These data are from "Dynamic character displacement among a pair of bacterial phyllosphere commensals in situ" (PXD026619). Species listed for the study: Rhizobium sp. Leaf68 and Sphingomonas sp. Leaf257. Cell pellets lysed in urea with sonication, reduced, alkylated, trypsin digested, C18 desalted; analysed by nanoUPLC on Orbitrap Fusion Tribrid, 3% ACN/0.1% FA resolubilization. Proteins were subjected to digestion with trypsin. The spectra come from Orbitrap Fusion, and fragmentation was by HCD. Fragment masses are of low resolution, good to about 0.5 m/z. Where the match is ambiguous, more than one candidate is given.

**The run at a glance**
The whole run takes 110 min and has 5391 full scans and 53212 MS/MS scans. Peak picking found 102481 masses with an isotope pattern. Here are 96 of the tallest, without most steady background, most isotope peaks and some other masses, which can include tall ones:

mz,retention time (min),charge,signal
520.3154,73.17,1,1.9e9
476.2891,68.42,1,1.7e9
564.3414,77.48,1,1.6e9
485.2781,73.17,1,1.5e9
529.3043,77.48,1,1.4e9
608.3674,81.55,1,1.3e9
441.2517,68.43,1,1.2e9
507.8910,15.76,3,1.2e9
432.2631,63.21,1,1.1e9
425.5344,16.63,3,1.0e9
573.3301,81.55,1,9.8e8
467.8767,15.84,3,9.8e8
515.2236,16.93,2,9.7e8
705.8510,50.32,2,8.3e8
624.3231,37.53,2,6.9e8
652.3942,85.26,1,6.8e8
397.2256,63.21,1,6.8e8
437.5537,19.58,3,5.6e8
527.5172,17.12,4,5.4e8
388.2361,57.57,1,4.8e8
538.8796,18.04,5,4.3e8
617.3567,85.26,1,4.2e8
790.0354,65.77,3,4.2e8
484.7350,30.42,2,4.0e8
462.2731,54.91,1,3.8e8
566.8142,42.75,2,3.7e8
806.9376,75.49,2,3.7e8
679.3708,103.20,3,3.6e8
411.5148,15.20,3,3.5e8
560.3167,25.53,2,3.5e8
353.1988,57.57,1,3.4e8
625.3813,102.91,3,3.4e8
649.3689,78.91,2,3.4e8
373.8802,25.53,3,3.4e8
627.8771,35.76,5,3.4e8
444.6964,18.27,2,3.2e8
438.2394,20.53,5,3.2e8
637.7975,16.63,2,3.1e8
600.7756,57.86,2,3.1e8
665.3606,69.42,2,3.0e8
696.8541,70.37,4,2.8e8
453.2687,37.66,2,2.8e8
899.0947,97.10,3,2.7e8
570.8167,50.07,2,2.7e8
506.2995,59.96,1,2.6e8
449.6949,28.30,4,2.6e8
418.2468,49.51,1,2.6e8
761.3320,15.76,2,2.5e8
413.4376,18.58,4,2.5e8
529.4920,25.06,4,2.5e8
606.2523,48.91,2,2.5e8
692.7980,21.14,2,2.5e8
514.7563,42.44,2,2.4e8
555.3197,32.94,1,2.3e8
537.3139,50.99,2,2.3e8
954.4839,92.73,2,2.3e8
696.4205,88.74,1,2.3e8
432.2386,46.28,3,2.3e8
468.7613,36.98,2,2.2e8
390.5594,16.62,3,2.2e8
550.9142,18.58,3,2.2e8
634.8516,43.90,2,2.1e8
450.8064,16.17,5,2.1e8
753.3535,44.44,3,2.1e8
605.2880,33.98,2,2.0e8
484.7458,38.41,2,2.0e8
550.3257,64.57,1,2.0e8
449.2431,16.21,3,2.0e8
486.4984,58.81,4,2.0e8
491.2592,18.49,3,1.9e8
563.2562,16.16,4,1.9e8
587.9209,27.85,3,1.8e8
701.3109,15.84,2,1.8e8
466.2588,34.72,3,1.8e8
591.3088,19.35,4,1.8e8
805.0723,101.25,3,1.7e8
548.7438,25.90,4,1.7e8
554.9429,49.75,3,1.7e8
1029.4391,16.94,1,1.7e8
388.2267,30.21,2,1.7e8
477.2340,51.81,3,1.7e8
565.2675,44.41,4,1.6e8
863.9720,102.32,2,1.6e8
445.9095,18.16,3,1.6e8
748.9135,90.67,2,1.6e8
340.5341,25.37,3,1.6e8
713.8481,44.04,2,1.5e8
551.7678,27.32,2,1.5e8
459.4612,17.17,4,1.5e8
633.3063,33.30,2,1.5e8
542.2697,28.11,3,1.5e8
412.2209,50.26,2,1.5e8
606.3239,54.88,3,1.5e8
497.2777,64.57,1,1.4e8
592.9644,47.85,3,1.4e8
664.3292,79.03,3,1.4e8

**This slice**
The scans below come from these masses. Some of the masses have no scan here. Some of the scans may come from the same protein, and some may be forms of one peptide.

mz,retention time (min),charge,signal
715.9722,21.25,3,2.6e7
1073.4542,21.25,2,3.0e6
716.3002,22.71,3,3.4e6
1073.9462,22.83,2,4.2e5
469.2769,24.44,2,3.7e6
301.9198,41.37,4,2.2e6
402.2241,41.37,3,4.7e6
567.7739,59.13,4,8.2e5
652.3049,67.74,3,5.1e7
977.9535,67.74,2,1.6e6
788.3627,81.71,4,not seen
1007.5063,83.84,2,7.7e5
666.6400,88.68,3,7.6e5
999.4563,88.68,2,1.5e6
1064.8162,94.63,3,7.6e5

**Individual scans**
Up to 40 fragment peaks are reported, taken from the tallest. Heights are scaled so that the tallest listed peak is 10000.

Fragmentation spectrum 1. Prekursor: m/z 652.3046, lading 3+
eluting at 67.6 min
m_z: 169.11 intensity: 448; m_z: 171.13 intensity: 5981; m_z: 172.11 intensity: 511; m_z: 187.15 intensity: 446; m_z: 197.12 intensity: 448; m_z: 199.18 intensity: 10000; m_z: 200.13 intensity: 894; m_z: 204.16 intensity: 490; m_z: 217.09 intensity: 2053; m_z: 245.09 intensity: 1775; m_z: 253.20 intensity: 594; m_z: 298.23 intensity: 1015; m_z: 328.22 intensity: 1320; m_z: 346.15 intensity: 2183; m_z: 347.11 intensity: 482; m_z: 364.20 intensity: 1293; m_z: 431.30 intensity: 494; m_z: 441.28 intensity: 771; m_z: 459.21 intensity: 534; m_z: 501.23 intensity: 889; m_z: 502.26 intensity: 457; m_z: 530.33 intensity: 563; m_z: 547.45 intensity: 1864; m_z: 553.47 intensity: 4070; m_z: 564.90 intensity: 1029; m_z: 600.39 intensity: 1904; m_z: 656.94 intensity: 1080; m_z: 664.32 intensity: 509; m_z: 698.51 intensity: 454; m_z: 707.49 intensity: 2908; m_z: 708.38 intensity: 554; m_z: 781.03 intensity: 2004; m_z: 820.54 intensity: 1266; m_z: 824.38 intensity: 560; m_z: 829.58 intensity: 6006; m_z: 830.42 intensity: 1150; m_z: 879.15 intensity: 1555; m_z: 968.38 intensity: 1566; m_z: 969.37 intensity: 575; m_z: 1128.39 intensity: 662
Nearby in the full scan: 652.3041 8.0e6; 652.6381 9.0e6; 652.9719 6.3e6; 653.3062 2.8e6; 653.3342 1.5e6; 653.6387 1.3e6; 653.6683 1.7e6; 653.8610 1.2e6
Match: VVVPFTIAC(cam)GSC(cam)YHC(cam)GK (high, 99%)
From: Glutathione-dependent formaldehyde dehydrogenase (N4G62_01635, A0ABU5LLC0, Sphingomonas sanguinis)
Labelled peaks: 204.16 = y2; 364.20 = y3; 501.23 = y4; 664.32 = y5; 824.38 = y6; 968.38 = y8; 1128.39 = y9; 564.90 = y9^2; 600.39 = y10^2; 656.94 = y11^2; 707.49 = y12^2; 781.03 = y13^2; 829.58 = y14^2; 553.47 = y14^3; 879.15 = y15^2; 199.18 = b2; 298.23 = b3; 187.15 = y2-NH3; 346.15 = y3-H2O; 698.51 = y12-H2O^2; 820.54 = y14-H2O^2; 171.13 = a2; 969.37 = y8 isotope

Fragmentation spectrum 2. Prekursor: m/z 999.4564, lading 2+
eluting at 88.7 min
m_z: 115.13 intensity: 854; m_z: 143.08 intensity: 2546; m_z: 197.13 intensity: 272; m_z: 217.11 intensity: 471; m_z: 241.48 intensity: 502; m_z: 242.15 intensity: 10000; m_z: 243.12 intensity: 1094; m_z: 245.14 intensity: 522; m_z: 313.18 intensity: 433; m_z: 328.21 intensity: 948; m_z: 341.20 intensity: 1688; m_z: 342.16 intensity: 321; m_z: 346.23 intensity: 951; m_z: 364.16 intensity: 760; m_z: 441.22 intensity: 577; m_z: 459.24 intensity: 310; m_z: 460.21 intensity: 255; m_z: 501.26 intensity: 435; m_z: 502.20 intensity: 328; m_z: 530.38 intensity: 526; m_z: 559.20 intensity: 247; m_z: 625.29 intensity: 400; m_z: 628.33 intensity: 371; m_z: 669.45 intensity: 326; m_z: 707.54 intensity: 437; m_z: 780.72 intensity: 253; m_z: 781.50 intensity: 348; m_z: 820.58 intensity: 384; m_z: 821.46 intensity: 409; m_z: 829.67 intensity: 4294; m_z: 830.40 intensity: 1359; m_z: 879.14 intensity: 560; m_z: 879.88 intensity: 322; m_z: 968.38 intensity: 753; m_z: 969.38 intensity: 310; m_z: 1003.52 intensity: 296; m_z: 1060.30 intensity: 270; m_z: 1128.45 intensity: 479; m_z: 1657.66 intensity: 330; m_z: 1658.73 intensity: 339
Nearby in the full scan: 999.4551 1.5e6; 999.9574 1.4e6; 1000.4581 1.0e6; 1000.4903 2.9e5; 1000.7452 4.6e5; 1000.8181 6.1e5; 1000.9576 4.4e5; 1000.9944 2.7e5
Relative to scan 1, this peptide measures about 43.01 Da heavier. Recurring here: scan 1's y3, y4, y8, y9, y12^2, y14^2 and y15^2. Shifted by that mass: that scan's b2 to 242.15, b3 to 341.20.
Match: (carb)-VVVPFTIAC(cam)GSC(cam)YHC(cam)GK (fairly high, 85%); else none of these (very low, 15%)
From: Glutathione-dependent formaldehyde dehydrogenase (N4G62_01635, A0ABU5LLC0, Sphingomonas sanguinis)
Labelled peaks: 364.16 = y3; 501.26 = y4; 968.38 = y8; 1128.45 = y9; 707.54 = y12^2; 1657.66 = y14; 829.67 = y14^2; 879.14 = y15^2; 143.08 = b1; 242.15 = b2; 341.20 = b3; 346.23 = y3-H2O; 669.45 = b6-NH3; 781.50 = b7-H2O; 115.13 = a1; 313.18 = a3; 969.38 = y8 isotope; 1658.73 = y14 isotope

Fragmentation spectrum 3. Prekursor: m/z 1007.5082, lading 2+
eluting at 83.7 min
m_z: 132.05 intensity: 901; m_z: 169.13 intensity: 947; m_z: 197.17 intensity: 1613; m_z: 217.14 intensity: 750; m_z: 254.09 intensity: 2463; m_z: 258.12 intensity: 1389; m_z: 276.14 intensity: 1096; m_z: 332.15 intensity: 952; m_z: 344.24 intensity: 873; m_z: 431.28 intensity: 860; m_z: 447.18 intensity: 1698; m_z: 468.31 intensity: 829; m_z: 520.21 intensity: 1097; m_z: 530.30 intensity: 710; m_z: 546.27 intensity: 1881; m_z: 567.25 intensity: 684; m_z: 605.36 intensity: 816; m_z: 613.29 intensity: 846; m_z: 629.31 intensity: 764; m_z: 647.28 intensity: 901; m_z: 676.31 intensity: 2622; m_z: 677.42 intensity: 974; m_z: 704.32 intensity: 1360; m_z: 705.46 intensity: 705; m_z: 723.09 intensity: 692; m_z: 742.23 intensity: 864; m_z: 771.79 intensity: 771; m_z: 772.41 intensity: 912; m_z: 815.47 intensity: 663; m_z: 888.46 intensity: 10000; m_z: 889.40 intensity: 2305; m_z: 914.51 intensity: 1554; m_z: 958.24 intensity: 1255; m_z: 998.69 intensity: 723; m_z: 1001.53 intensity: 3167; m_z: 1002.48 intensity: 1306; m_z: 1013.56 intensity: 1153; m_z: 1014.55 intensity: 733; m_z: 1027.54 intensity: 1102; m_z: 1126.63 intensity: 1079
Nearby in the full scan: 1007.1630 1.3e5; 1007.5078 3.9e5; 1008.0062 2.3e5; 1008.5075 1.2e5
Match: VPFSDTGPIVIPDGVEDEK (high, 99%)
From: Glutathione-dependent formaldehyde dehydrogenase (N4G62_01635, A0ABU5LLC0, Sphingomonas sanguinis)
Labelled peaks: 276.14 = y2; 520.21 = y4; 676.31 = y6; 888.46 = y8; 1001.53 = y9; 958.24 = y18^2; 197.17 = b2; 344.24 = b3; 431.28 = b4; 546.27 = b5; 647.28 = b6; 704.32 = b7; 914.51 = b9; 1013.56 = b10; 1126.63 = b11; 258.12 = y2-H2O; 629.31 = b6-H2O; 169.13 = a2; 998.69 = precursor-H2O^2; 677.42 = y6 isotope; 705.46 = b7 isotope; 889.40 = y8 isotope; 1002.48 = y9 isotope; 1014.55 = b10 isotope

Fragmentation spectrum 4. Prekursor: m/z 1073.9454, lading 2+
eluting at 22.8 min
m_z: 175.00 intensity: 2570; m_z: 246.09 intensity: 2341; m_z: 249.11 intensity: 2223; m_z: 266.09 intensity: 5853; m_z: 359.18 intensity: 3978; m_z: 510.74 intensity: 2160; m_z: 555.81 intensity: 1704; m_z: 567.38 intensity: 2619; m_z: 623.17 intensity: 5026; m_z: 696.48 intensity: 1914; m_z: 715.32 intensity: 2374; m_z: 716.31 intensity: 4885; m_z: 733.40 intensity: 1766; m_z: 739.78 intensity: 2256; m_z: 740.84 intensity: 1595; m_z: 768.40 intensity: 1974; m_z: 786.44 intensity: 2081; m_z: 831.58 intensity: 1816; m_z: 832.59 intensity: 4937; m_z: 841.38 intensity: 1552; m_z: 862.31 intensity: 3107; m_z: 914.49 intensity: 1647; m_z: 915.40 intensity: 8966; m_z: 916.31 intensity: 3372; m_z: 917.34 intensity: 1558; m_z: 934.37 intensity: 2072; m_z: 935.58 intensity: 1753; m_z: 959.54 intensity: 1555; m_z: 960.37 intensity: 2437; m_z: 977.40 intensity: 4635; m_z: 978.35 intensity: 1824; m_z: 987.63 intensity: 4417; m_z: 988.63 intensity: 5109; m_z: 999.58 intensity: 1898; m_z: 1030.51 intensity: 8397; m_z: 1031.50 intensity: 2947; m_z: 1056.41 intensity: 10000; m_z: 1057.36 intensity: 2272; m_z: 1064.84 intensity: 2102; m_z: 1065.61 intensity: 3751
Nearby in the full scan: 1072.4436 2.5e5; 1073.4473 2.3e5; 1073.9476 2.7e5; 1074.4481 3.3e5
Match: HQYSGC(cam)EN(deam)GNPADNQDIAR (fairly high, 95%)
From: Glutathione-dependent formaldehyde dehydrogenase (N4G62_01635, A0ABU5LLC0, Sphingomonas sanguinis)
Labelled peaks: 175.00 = y1; 246.09 = y2; 359.18 = y3; 716.31 = y6; 999.58 = y9; 266.09 = b2; 733.40 = b6; 862.31 = b7; 977.40 = b8; 623.17 = b11^2; 249.11 = b2-NH3; 715.32 = b6-H2O; 960.37 = b8-NH3; 1064.84 = precursor-H2O^2; 978.35 = b8 isotope

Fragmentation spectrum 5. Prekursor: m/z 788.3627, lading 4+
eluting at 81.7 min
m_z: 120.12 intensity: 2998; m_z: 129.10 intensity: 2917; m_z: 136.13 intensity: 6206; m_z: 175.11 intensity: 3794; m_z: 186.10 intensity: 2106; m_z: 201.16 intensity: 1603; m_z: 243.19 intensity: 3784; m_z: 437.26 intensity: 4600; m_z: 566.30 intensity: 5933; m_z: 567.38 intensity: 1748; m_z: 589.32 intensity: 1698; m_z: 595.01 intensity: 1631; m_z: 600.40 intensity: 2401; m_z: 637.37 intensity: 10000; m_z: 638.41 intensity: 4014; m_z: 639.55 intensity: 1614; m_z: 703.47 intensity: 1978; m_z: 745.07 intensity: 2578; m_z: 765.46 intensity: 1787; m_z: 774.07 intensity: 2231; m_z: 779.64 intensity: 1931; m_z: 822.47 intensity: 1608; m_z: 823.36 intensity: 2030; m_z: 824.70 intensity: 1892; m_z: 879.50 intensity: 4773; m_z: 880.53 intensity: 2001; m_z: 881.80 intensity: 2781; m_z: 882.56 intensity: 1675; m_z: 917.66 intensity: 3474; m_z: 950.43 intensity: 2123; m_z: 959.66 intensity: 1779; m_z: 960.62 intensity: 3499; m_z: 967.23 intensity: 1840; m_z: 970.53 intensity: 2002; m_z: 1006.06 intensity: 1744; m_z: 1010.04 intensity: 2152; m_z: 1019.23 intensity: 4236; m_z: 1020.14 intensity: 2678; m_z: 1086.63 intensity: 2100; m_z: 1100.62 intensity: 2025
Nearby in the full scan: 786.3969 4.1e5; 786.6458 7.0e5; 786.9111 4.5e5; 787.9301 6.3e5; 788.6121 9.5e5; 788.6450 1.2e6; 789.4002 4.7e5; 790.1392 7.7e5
Match: ELYGHPMAALFGYSHM(ox)TGGYAGGQAEYVR via the M+1 peak (fairly high, 95%)
From: Glutathione-dependent formaldehyde dehydrogenase (N4G62_01635, A0ABU5LLC0, Sphingomonas sanguinis)
Labelled peaks: 175.11 = y1; 437.26 = y3; 566.30 = y4; 637.37 = y5; 765.46 = y6; 822.47 = y7; 879.50 = y8; 950.43 = y9; 960.62 = y18^2; 243.19 = b2; 600.40 = b5; 970.53 = b9; 1019.23 = b19^2; 1100.62 = b20^2; 1010.04 = b19-H2O^2; 120.12 = imm(F); 136.13 = imm(Y); 567.38 = y4 isotope; 638.41 = y5 isotope; 880.53 = y8 isotope

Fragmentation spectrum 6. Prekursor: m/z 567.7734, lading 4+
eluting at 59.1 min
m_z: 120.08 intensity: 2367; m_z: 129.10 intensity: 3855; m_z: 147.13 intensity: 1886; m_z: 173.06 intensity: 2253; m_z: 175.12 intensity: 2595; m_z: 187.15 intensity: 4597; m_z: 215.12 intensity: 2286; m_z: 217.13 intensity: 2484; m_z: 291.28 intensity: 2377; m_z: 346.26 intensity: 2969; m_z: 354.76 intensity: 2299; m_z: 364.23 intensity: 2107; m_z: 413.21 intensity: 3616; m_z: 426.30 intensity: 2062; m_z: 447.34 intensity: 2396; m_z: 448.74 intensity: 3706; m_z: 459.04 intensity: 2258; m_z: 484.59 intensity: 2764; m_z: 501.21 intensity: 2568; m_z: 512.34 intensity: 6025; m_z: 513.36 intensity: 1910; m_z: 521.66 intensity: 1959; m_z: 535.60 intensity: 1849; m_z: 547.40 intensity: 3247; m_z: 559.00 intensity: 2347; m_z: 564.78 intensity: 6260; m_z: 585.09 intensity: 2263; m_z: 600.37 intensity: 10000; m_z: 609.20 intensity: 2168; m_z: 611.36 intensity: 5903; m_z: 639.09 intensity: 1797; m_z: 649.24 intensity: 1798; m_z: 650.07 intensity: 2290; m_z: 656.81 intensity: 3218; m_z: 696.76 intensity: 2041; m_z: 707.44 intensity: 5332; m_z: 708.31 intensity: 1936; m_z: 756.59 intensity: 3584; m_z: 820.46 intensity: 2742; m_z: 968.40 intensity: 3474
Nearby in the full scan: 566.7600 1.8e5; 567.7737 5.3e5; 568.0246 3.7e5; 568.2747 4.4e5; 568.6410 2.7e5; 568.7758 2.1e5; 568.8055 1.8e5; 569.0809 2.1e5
Against scan 1, this peptide measures about 313.17 Da heavier. Recurring here: scan 1's y3, y4, y8, y9^2, y10^2, y11^2 and y12^2. Shifted by that mass: that scan's b2 to 512.34 (b5 here), b3 to 611.36 (b6 here).
Match: GQKVVVPFTIAC(cam)GSC(cam)YHC(cam)GK (high, 99%)
From: Glutathione-dependent formaldehyde dehydrogenase (N4G62_01635, A0ABU5LLC0, Sphingomonas sanguinis)
Labelled peaks: 147.13 = y1; 364.23 = y3; 501.21 = y4; 968.40 = y8; 484.59 = y8^2; 564.78 = y9^2; 600.37 = y10^2; 656.81 = y11^2; 707.44 = y12^2; 413.21 = b4; 512.34 = b5; 611.36 = b6; 354.76 = b7^2; 535.60 = b10^2; 129.10 = y1-H2O; 820.46 = y14-H2O^2; 120.08 = imm(F); 513.36 = b5 isotope

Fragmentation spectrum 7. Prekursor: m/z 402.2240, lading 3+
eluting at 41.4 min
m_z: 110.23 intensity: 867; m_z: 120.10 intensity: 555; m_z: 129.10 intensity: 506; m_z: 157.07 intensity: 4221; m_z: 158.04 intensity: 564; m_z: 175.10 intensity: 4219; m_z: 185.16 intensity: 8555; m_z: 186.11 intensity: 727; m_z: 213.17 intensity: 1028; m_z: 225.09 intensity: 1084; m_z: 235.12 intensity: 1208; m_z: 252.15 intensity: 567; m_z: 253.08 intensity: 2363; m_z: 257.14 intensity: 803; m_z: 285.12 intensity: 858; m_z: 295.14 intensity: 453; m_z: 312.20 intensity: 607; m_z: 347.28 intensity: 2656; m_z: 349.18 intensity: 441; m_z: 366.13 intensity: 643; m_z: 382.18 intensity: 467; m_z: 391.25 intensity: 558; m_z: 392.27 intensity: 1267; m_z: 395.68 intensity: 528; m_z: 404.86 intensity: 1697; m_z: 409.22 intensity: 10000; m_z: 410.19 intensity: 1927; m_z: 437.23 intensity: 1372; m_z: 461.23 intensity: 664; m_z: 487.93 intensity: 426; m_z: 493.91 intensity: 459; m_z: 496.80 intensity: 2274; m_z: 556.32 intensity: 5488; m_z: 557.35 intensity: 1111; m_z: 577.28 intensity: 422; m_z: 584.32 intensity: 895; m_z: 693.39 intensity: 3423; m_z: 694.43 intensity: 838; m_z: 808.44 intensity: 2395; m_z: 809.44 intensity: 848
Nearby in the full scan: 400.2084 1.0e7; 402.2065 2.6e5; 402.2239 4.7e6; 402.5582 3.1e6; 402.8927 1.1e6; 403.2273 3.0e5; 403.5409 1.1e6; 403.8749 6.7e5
Match: VIAIDHFPHR (high, 99%)
From: Glutathione-dependent formaldehyde dehydrogenase (N4G62_01635, A0ABU5LLC0, Sphingomonas sanguinis)
Labelled peaks: 175.10 = y1; 312.20 = y2; 409.22 = y3; 556.32 = y4; 693.39 = y5; 347.28 = y5^2; 808.44 = y6; 404.86 = y6^2; 461.23 = y7^2; 496.80 = y8^2; 213.17 = b2; 257.14 = b5^2; 157.07 = y1-H2O; 295.14 = y2-NH3; 391.25 = y3-H2O; 392.27 = y3-NH3; 395.68 = y6-H2O^2; 487.93 = y8-H2O^2; 185.16 = a2; 110.23 = imm(H); 120.10 = imm(F); 410.19 = y3 isotope; 557.35 = y4 isotope; 694.43 = y5 isotope; 809.44 = y6 isotope

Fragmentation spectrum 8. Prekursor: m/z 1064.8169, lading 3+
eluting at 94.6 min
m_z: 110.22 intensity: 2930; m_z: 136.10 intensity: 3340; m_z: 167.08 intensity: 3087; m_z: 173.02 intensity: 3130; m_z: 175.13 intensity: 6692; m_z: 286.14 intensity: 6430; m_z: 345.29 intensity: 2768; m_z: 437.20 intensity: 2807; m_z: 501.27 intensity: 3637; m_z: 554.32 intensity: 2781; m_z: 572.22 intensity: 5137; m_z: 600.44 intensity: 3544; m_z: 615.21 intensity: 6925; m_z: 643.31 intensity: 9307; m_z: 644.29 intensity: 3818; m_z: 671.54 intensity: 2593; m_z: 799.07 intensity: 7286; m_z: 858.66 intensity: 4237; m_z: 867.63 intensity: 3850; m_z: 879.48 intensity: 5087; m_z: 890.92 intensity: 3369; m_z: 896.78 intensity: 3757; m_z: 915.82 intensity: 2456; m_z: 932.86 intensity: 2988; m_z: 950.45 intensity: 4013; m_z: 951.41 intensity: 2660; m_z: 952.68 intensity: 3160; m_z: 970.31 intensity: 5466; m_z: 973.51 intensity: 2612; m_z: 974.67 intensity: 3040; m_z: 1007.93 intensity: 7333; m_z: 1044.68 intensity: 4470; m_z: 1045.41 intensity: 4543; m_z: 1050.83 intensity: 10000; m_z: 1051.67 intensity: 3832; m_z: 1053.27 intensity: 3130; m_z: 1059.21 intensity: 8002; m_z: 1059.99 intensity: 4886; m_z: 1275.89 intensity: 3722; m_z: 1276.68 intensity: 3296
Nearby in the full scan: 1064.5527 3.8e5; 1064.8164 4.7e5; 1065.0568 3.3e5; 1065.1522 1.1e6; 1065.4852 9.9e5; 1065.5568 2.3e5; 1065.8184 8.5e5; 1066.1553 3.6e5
Match: (carb)-ELYGHPM(ox)AALFGYSHMTGGYAGGQAEYVR (very low, 35%); else none of these (medium, 65%)
From: Glutathione-dependent formaldehyde dehydrogenase (N4G62_01635, A0ABU5LLC0, Sphingomonas sanguinis), if the peptide is right
Labelled peaks: 175.13 = y1; 437.20 = y3; 879.48 = y8; 950.45 = y9; 952.68 = y18^2; 1275.89 = y24^2; 896.78 = y25^3; 915.82 = y26^3; 173.02 = b1; 286.14 = b2; 643.31 = b5; 867.63 = b15^2; 932.86 = b16^2; 799.07 = y15^2 or b14^2; 1059.21 = precursor-H2O^3; 110.22 = imm(H); 136.10 = imm(Y); 644.29 = b5 isotope; 951.41 = y9 isotope

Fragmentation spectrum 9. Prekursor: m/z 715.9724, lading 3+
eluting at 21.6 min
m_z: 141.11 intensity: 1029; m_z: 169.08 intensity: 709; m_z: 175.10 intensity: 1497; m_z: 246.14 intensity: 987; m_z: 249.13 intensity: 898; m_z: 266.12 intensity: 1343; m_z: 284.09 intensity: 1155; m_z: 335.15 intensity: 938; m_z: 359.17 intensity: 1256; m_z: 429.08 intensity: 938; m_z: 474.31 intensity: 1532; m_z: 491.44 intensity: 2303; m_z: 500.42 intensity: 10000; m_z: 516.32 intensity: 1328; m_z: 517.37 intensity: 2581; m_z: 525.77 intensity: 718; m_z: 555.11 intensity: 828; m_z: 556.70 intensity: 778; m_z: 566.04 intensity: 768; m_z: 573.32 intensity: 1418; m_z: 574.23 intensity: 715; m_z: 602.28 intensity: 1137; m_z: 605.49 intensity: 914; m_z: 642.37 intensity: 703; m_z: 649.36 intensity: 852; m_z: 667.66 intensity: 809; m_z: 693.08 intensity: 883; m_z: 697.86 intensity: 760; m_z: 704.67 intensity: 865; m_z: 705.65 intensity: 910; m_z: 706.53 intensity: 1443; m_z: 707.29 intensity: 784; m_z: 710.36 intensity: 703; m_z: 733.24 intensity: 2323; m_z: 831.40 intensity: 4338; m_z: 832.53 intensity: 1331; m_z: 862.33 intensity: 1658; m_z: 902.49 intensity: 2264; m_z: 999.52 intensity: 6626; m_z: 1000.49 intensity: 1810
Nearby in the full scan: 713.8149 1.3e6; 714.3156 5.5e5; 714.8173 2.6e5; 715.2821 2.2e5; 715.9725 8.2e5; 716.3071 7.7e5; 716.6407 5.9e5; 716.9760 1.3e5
Against scan 4, the neutral mass is about 0.98 Da lighter. Shared peaks include that scan's b2, b6, b7, y1, y2, y3 and y9.
Match: HQYSGC(cam)ENGNPADNQDIAR (high, 99%)
From: Glutathione-dependent formaldehyde dehydrogenase (N4G62_01635, A0ABU5LLC0, Sphingomonas sanguinis)
Labelled peaks: 175.10 = y1; 246.14 = y2; 359.17 = y3; 474.31 = y4; 602.28 = y5; 831.40 = y7; 902.49 = y8; 999.52 = y9; 500.42 = y9^2; 266.12 = b2; 429.08 = b3; 516.32 = b4; 573.32 = b5; 733.24 = b6; 862.33 = b7; 517.37 = b9^2; 491.44 = y9-H2O^2; 249.13 = b2-NH3; 649.36 = b12-H2O^2; 710.36 = precursor-H2O^3; 832.53 = y7 isotope; 1000.49 = y9 isotope

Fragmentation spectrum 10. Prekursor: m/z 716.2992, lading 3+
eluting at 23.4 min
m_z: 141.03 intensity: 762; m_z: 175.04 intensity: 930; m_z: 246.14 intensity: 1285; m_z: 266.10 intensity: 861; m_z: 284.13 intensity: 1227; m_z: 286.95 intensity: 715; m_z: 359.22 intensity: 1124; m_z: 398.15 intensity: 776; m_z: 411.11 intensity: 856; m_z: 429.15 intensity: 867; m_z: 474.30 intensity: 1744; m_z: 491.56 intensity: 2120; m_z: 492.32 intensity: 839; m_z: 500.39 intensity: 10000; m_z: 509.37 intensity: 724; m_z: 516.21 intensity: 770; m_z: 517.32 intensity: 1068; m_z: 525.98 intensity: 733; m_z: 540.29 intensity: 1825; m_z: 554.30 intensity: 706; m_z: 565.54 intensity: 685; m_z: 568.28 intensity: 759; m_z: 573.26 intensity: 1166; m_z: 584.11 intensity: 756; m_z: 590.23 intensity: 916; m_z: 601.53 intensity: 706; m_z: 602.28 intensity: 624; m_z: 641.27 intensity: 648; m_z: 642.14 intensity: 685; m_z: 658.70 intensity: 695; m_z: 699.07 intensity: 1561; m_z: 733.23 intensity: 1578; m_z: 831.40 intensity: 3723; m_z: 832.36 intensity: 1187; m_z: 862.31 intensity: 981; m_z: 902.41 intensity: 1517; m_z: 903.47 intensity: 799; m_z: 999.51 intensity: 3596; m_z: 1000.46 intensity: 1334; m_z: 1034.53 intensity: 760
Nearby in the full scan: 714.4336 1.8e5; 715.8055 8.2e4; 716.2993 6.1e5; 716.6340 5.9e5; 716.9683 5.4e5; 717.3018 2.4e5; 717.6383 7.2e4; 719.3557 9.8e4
The same neutral mass as scan 4, in a different charge state. Recurring here: scan 4's b2, b6, b7, y1, y2, y3 and y9.
Match: HQYSGC(cam)EN(deam)GNPADNQDIAR (medium, 80%); else HQYSGC(cam)ENGN(deam)PADNQDIAR (very low, 15%)
Same sequence; the site is what is uncertain.
From: Glutathione-dependent formaldehyde dehydrogenase (N4G62_01635, A0ABU5LLC0, Sphingomonas sanguinis)
Labelled peaks (first sequence): 175.04 = y1; 246.14 = y2; 359.22 = y3; 474.30 = y4; 831.40 = y7; 902.41 = y8; 999.51 = y9; 500.39 = y9^2; 266.10 = b2; 429.15 = b3; 516.21 = b4; 573.26 = b5; 733.23 = b6; 862.31 = b7; 1034.53 = b9; 658.70 = b12^2; 411.11 = b3-H2O; 832.36 = y7 isotope; 903.47 = y8 isotope; 1000.46 = y9 isotope

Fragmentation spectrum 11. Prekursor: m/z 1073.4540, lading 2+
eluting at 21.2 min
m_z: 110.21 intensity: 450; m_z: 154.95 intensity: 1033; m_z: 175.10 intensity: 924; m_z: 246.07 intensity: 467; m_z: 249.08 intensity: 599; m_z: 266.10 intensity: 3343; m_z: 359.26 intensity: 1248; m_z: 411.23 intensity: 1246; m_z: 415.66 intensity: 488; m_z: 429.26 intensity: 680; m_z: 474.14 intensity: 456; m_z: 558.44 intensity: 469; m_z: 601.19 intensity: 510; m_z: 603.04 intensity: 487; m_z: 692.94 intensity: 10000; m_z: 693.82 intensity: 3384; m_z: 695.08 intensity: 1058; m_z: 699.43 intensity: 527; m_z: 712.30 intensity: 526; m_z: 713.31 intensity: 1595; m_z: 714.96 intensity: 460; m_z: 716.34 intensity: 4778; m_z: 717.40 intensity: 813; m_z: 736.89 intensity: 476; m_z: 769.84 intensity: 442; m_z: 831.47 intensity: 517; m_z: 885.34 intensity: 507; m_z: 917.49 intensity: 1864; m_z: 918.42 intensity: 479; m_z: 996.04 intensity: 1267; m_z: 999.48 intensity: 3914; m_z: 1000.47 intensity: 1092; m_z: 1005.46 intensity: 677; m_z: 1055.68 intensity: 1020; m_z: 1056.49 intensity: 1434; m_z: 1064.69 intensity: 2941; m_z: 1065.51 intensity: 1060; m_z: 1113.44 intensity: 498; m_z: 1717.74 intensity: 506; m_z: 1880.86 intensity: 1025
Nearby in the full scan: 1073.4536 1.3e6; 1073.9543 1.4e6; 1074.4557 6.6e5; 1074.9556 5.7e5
Same neutral mass as scan 9, in a different charge state and at about the same time. The peaks in common include scan 9's b2, b3, y1, y2, y3, y4, y7 and y9.
Match: HQYSGC(cam)ENGNPADNQDIAR (high, 99%)
From: Glutathione-dependent formaldehyde dehydrogenase (N4G62_01635, A0ABU5LLC0, Sphingomonas sanguinis)
Labelled peaks: 175.10 = y1; 246.07 = y2; 359.26 = y3; 474.14 = y4; 716.34 = y6; 831.47 = y7; 999.48 = y9; 1113.44 = y10; 1717.74 = y16; 1880.86 = y17; 266.10 = b2; 429.26 = b3; 699.43 = y6-NH3; 996.04 = y18-H2O^2; 249.08 = b2-NH3; 411.23 = b3-H2O; 1064.69 = precursor-H2O^2; 717.40 = y6 isotope; 1000.47 = y9 isotope

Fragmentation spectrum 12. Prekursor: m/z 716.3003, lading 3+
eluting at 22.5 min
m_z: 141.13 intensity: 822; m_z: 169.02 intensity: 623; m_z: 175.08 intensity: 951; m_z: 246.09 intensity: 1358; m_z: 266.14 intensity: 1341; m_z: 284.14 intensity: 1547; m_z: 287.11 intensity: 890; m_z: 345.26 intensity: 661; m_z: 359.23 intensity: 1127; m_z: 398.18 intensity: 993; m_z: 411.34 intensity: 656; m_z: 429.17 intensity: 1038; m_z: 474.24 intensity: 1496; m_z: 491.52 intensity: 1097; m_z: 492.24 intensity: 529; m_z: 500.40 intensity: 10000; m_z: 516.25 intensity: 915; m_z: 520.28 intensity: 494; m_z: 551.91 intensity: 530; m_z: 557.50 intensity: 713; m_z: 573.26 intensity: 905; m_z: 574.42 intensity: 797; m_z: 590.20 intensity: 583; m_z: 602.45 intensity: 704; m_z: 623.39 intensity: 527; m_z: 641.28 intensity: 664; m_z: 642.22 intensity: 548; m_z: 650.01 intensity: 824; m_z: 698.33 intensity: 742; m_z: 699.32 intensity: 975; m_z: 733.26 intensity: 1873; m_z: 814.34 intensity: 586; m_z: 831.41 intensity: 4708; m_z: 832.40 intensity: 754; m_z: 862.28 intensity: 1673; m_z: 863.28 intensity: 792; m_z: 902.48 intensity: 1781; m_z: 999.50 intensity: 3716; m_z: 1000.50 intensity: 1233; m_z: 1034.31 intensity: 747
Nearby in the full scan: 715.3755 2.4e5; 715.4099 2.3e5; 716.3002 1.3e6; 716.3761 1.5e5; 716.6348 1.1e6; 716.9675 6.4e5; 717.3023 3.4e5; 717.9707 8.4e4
The same neutral mass as scan 4, in a different charge state and at about the same time. The peaks in common include that scan's b2, b6, b7, b11^2, y1, y2, y3 and y9.
Match: HQYSGC(cam)EN(deam)GNPADNQDIAR (fairly high, 90%); else HQYSGC(cam)ENGN(deam)PADNQDIAR (very low, 5%)
Same sequence; the site is what is uncertain.
From: Glutathione-dependent formaldehyde dehydrogenase (N4G62_01635, A0ABU5LLC0, Sphingomonas sanguinis)
Labelled peaks (first sequence): 175.08 = y1; 246.09 = y2; 359.23 = y3; 474.24 = y4; 602.45 = y5; 831.41 = y7; 902.48 = y8; 999.50 = y9; 500.40 = y9^2; 557.50 = y10^2; 266.14 = b2; 429.17 = b3; 516.25 = b4; 573.26 = b5; 287.11 = b5^2; 733.26 = b6; 862.28 = b7; 1034.31 = b9; 623.39 = b11^2; 698.33 = y6-H2O; 814.34 = y7-NH3; 650.01 = b12-H2O^2; 699.32 = y6-NH3 or y13-NH3^2; 832.40 = y7 isotope; 863.28 = b7 isotope; 1000.50 = y9 isotope

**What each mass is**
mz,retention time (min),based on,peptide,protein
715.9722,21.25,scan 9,HQYSGC(cam)ENGNPADNQDIAR,Glutathione-dependent formaldehyde dehydrogenase (A0ABU5LLC0)
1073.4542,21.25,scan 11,HQYSGC(cam)ENGNPADNQDIAR,Glutathione-dependent formaldehyde dehydrogenase (A0ABU5LLC0)
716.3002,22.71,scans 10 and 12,HQYSGC(cam)EN(deam)GNPADNQDIAR (site uncertain),Glutathione-dependent formaldehyde dehydrogenase (A0ABU5LLC0)
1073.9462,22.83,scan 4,HQYSGC(cam)EN(deam)GNPADNQDIAR,Glutathione-dependent formaldehyde dehydrogenase (A0ABU5LLC0)
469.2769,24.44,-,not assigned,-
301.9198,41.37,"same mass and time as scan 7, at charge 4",VIAIDHFPHR,Glutathione-dependent formaldehyde dehydrogenase (A0ABU5LLC0)
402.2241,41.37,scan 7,VIAIDHFPHR,Glutathione-dependent formaldehyde dehydrogenase (A0ABU5LLC0)
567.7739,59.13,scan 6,GQKVVVPFTIAC(cam)GSC(cam)YHC(cam)GK,Glutathione-dependent formaldehyde dehydrogenase (A0ABU5LLC0)
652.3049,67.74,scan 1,VVVPFTIAC(cam)GSC(cam)YHC(cam)GK,Glutathione-dependent formaldehyde dehydrogenase (A0ABU5LLC0)
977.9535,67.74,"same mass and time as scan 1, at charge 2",VVVPFTIAC(cam)GSC(cam)YHC(cam)GK,Glutathione-dependent formaldehyde dehydrogenase (A0ABU5LLC0)
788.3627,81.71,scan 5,ELYGHPMAALFGYSHM(ox)TGGYAGGQAEYVR via the M+1 peak,Glutathione-dependent formaldehyde dehydrogenase (A0ABU5LLC0)
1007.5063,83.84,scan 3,VPFSDTGPIVIPDGVEDEK,Glutathione-dependent formaldehyde dehydrogenase (A0ABU5LLC0)
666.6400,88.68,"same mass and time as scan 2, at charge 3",(carb)-VVVPFTIAC(cam)GSC(cam)YHC(cam)GK,Glutathione-dependent formaldehyde dehydrogenase (A0ABU5LLC0)
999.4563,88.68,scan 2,(carb)-VVVPFTIAC(cam)GSC(cam)YHC(cam)GK,Glutathione-dependent formaldehyde dehydrogenase (A0ABU5LLC0)
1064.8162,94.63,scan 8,(carb)-ELYGHPM(ox)AALFGYSHMTGGYAGGQAEYVR (only a guess),"Glutathione-dependent formaldehyde dehydrogenase (A0ABU5LLC0), if the peptide is right"

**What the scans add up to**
- Scans 1, 2, 3, 4, 5, 6, 7, 9, 10, 11 and 12: 6 peptides of Glutathione-dependent formaldehyde dehydrogenase (N4G62_01635, A0ABU5LLC0, Sphingomonas sanguinis). These scans cover residues 78-164 and 214-223 of its 391 residues. Scan 8 may belong here too.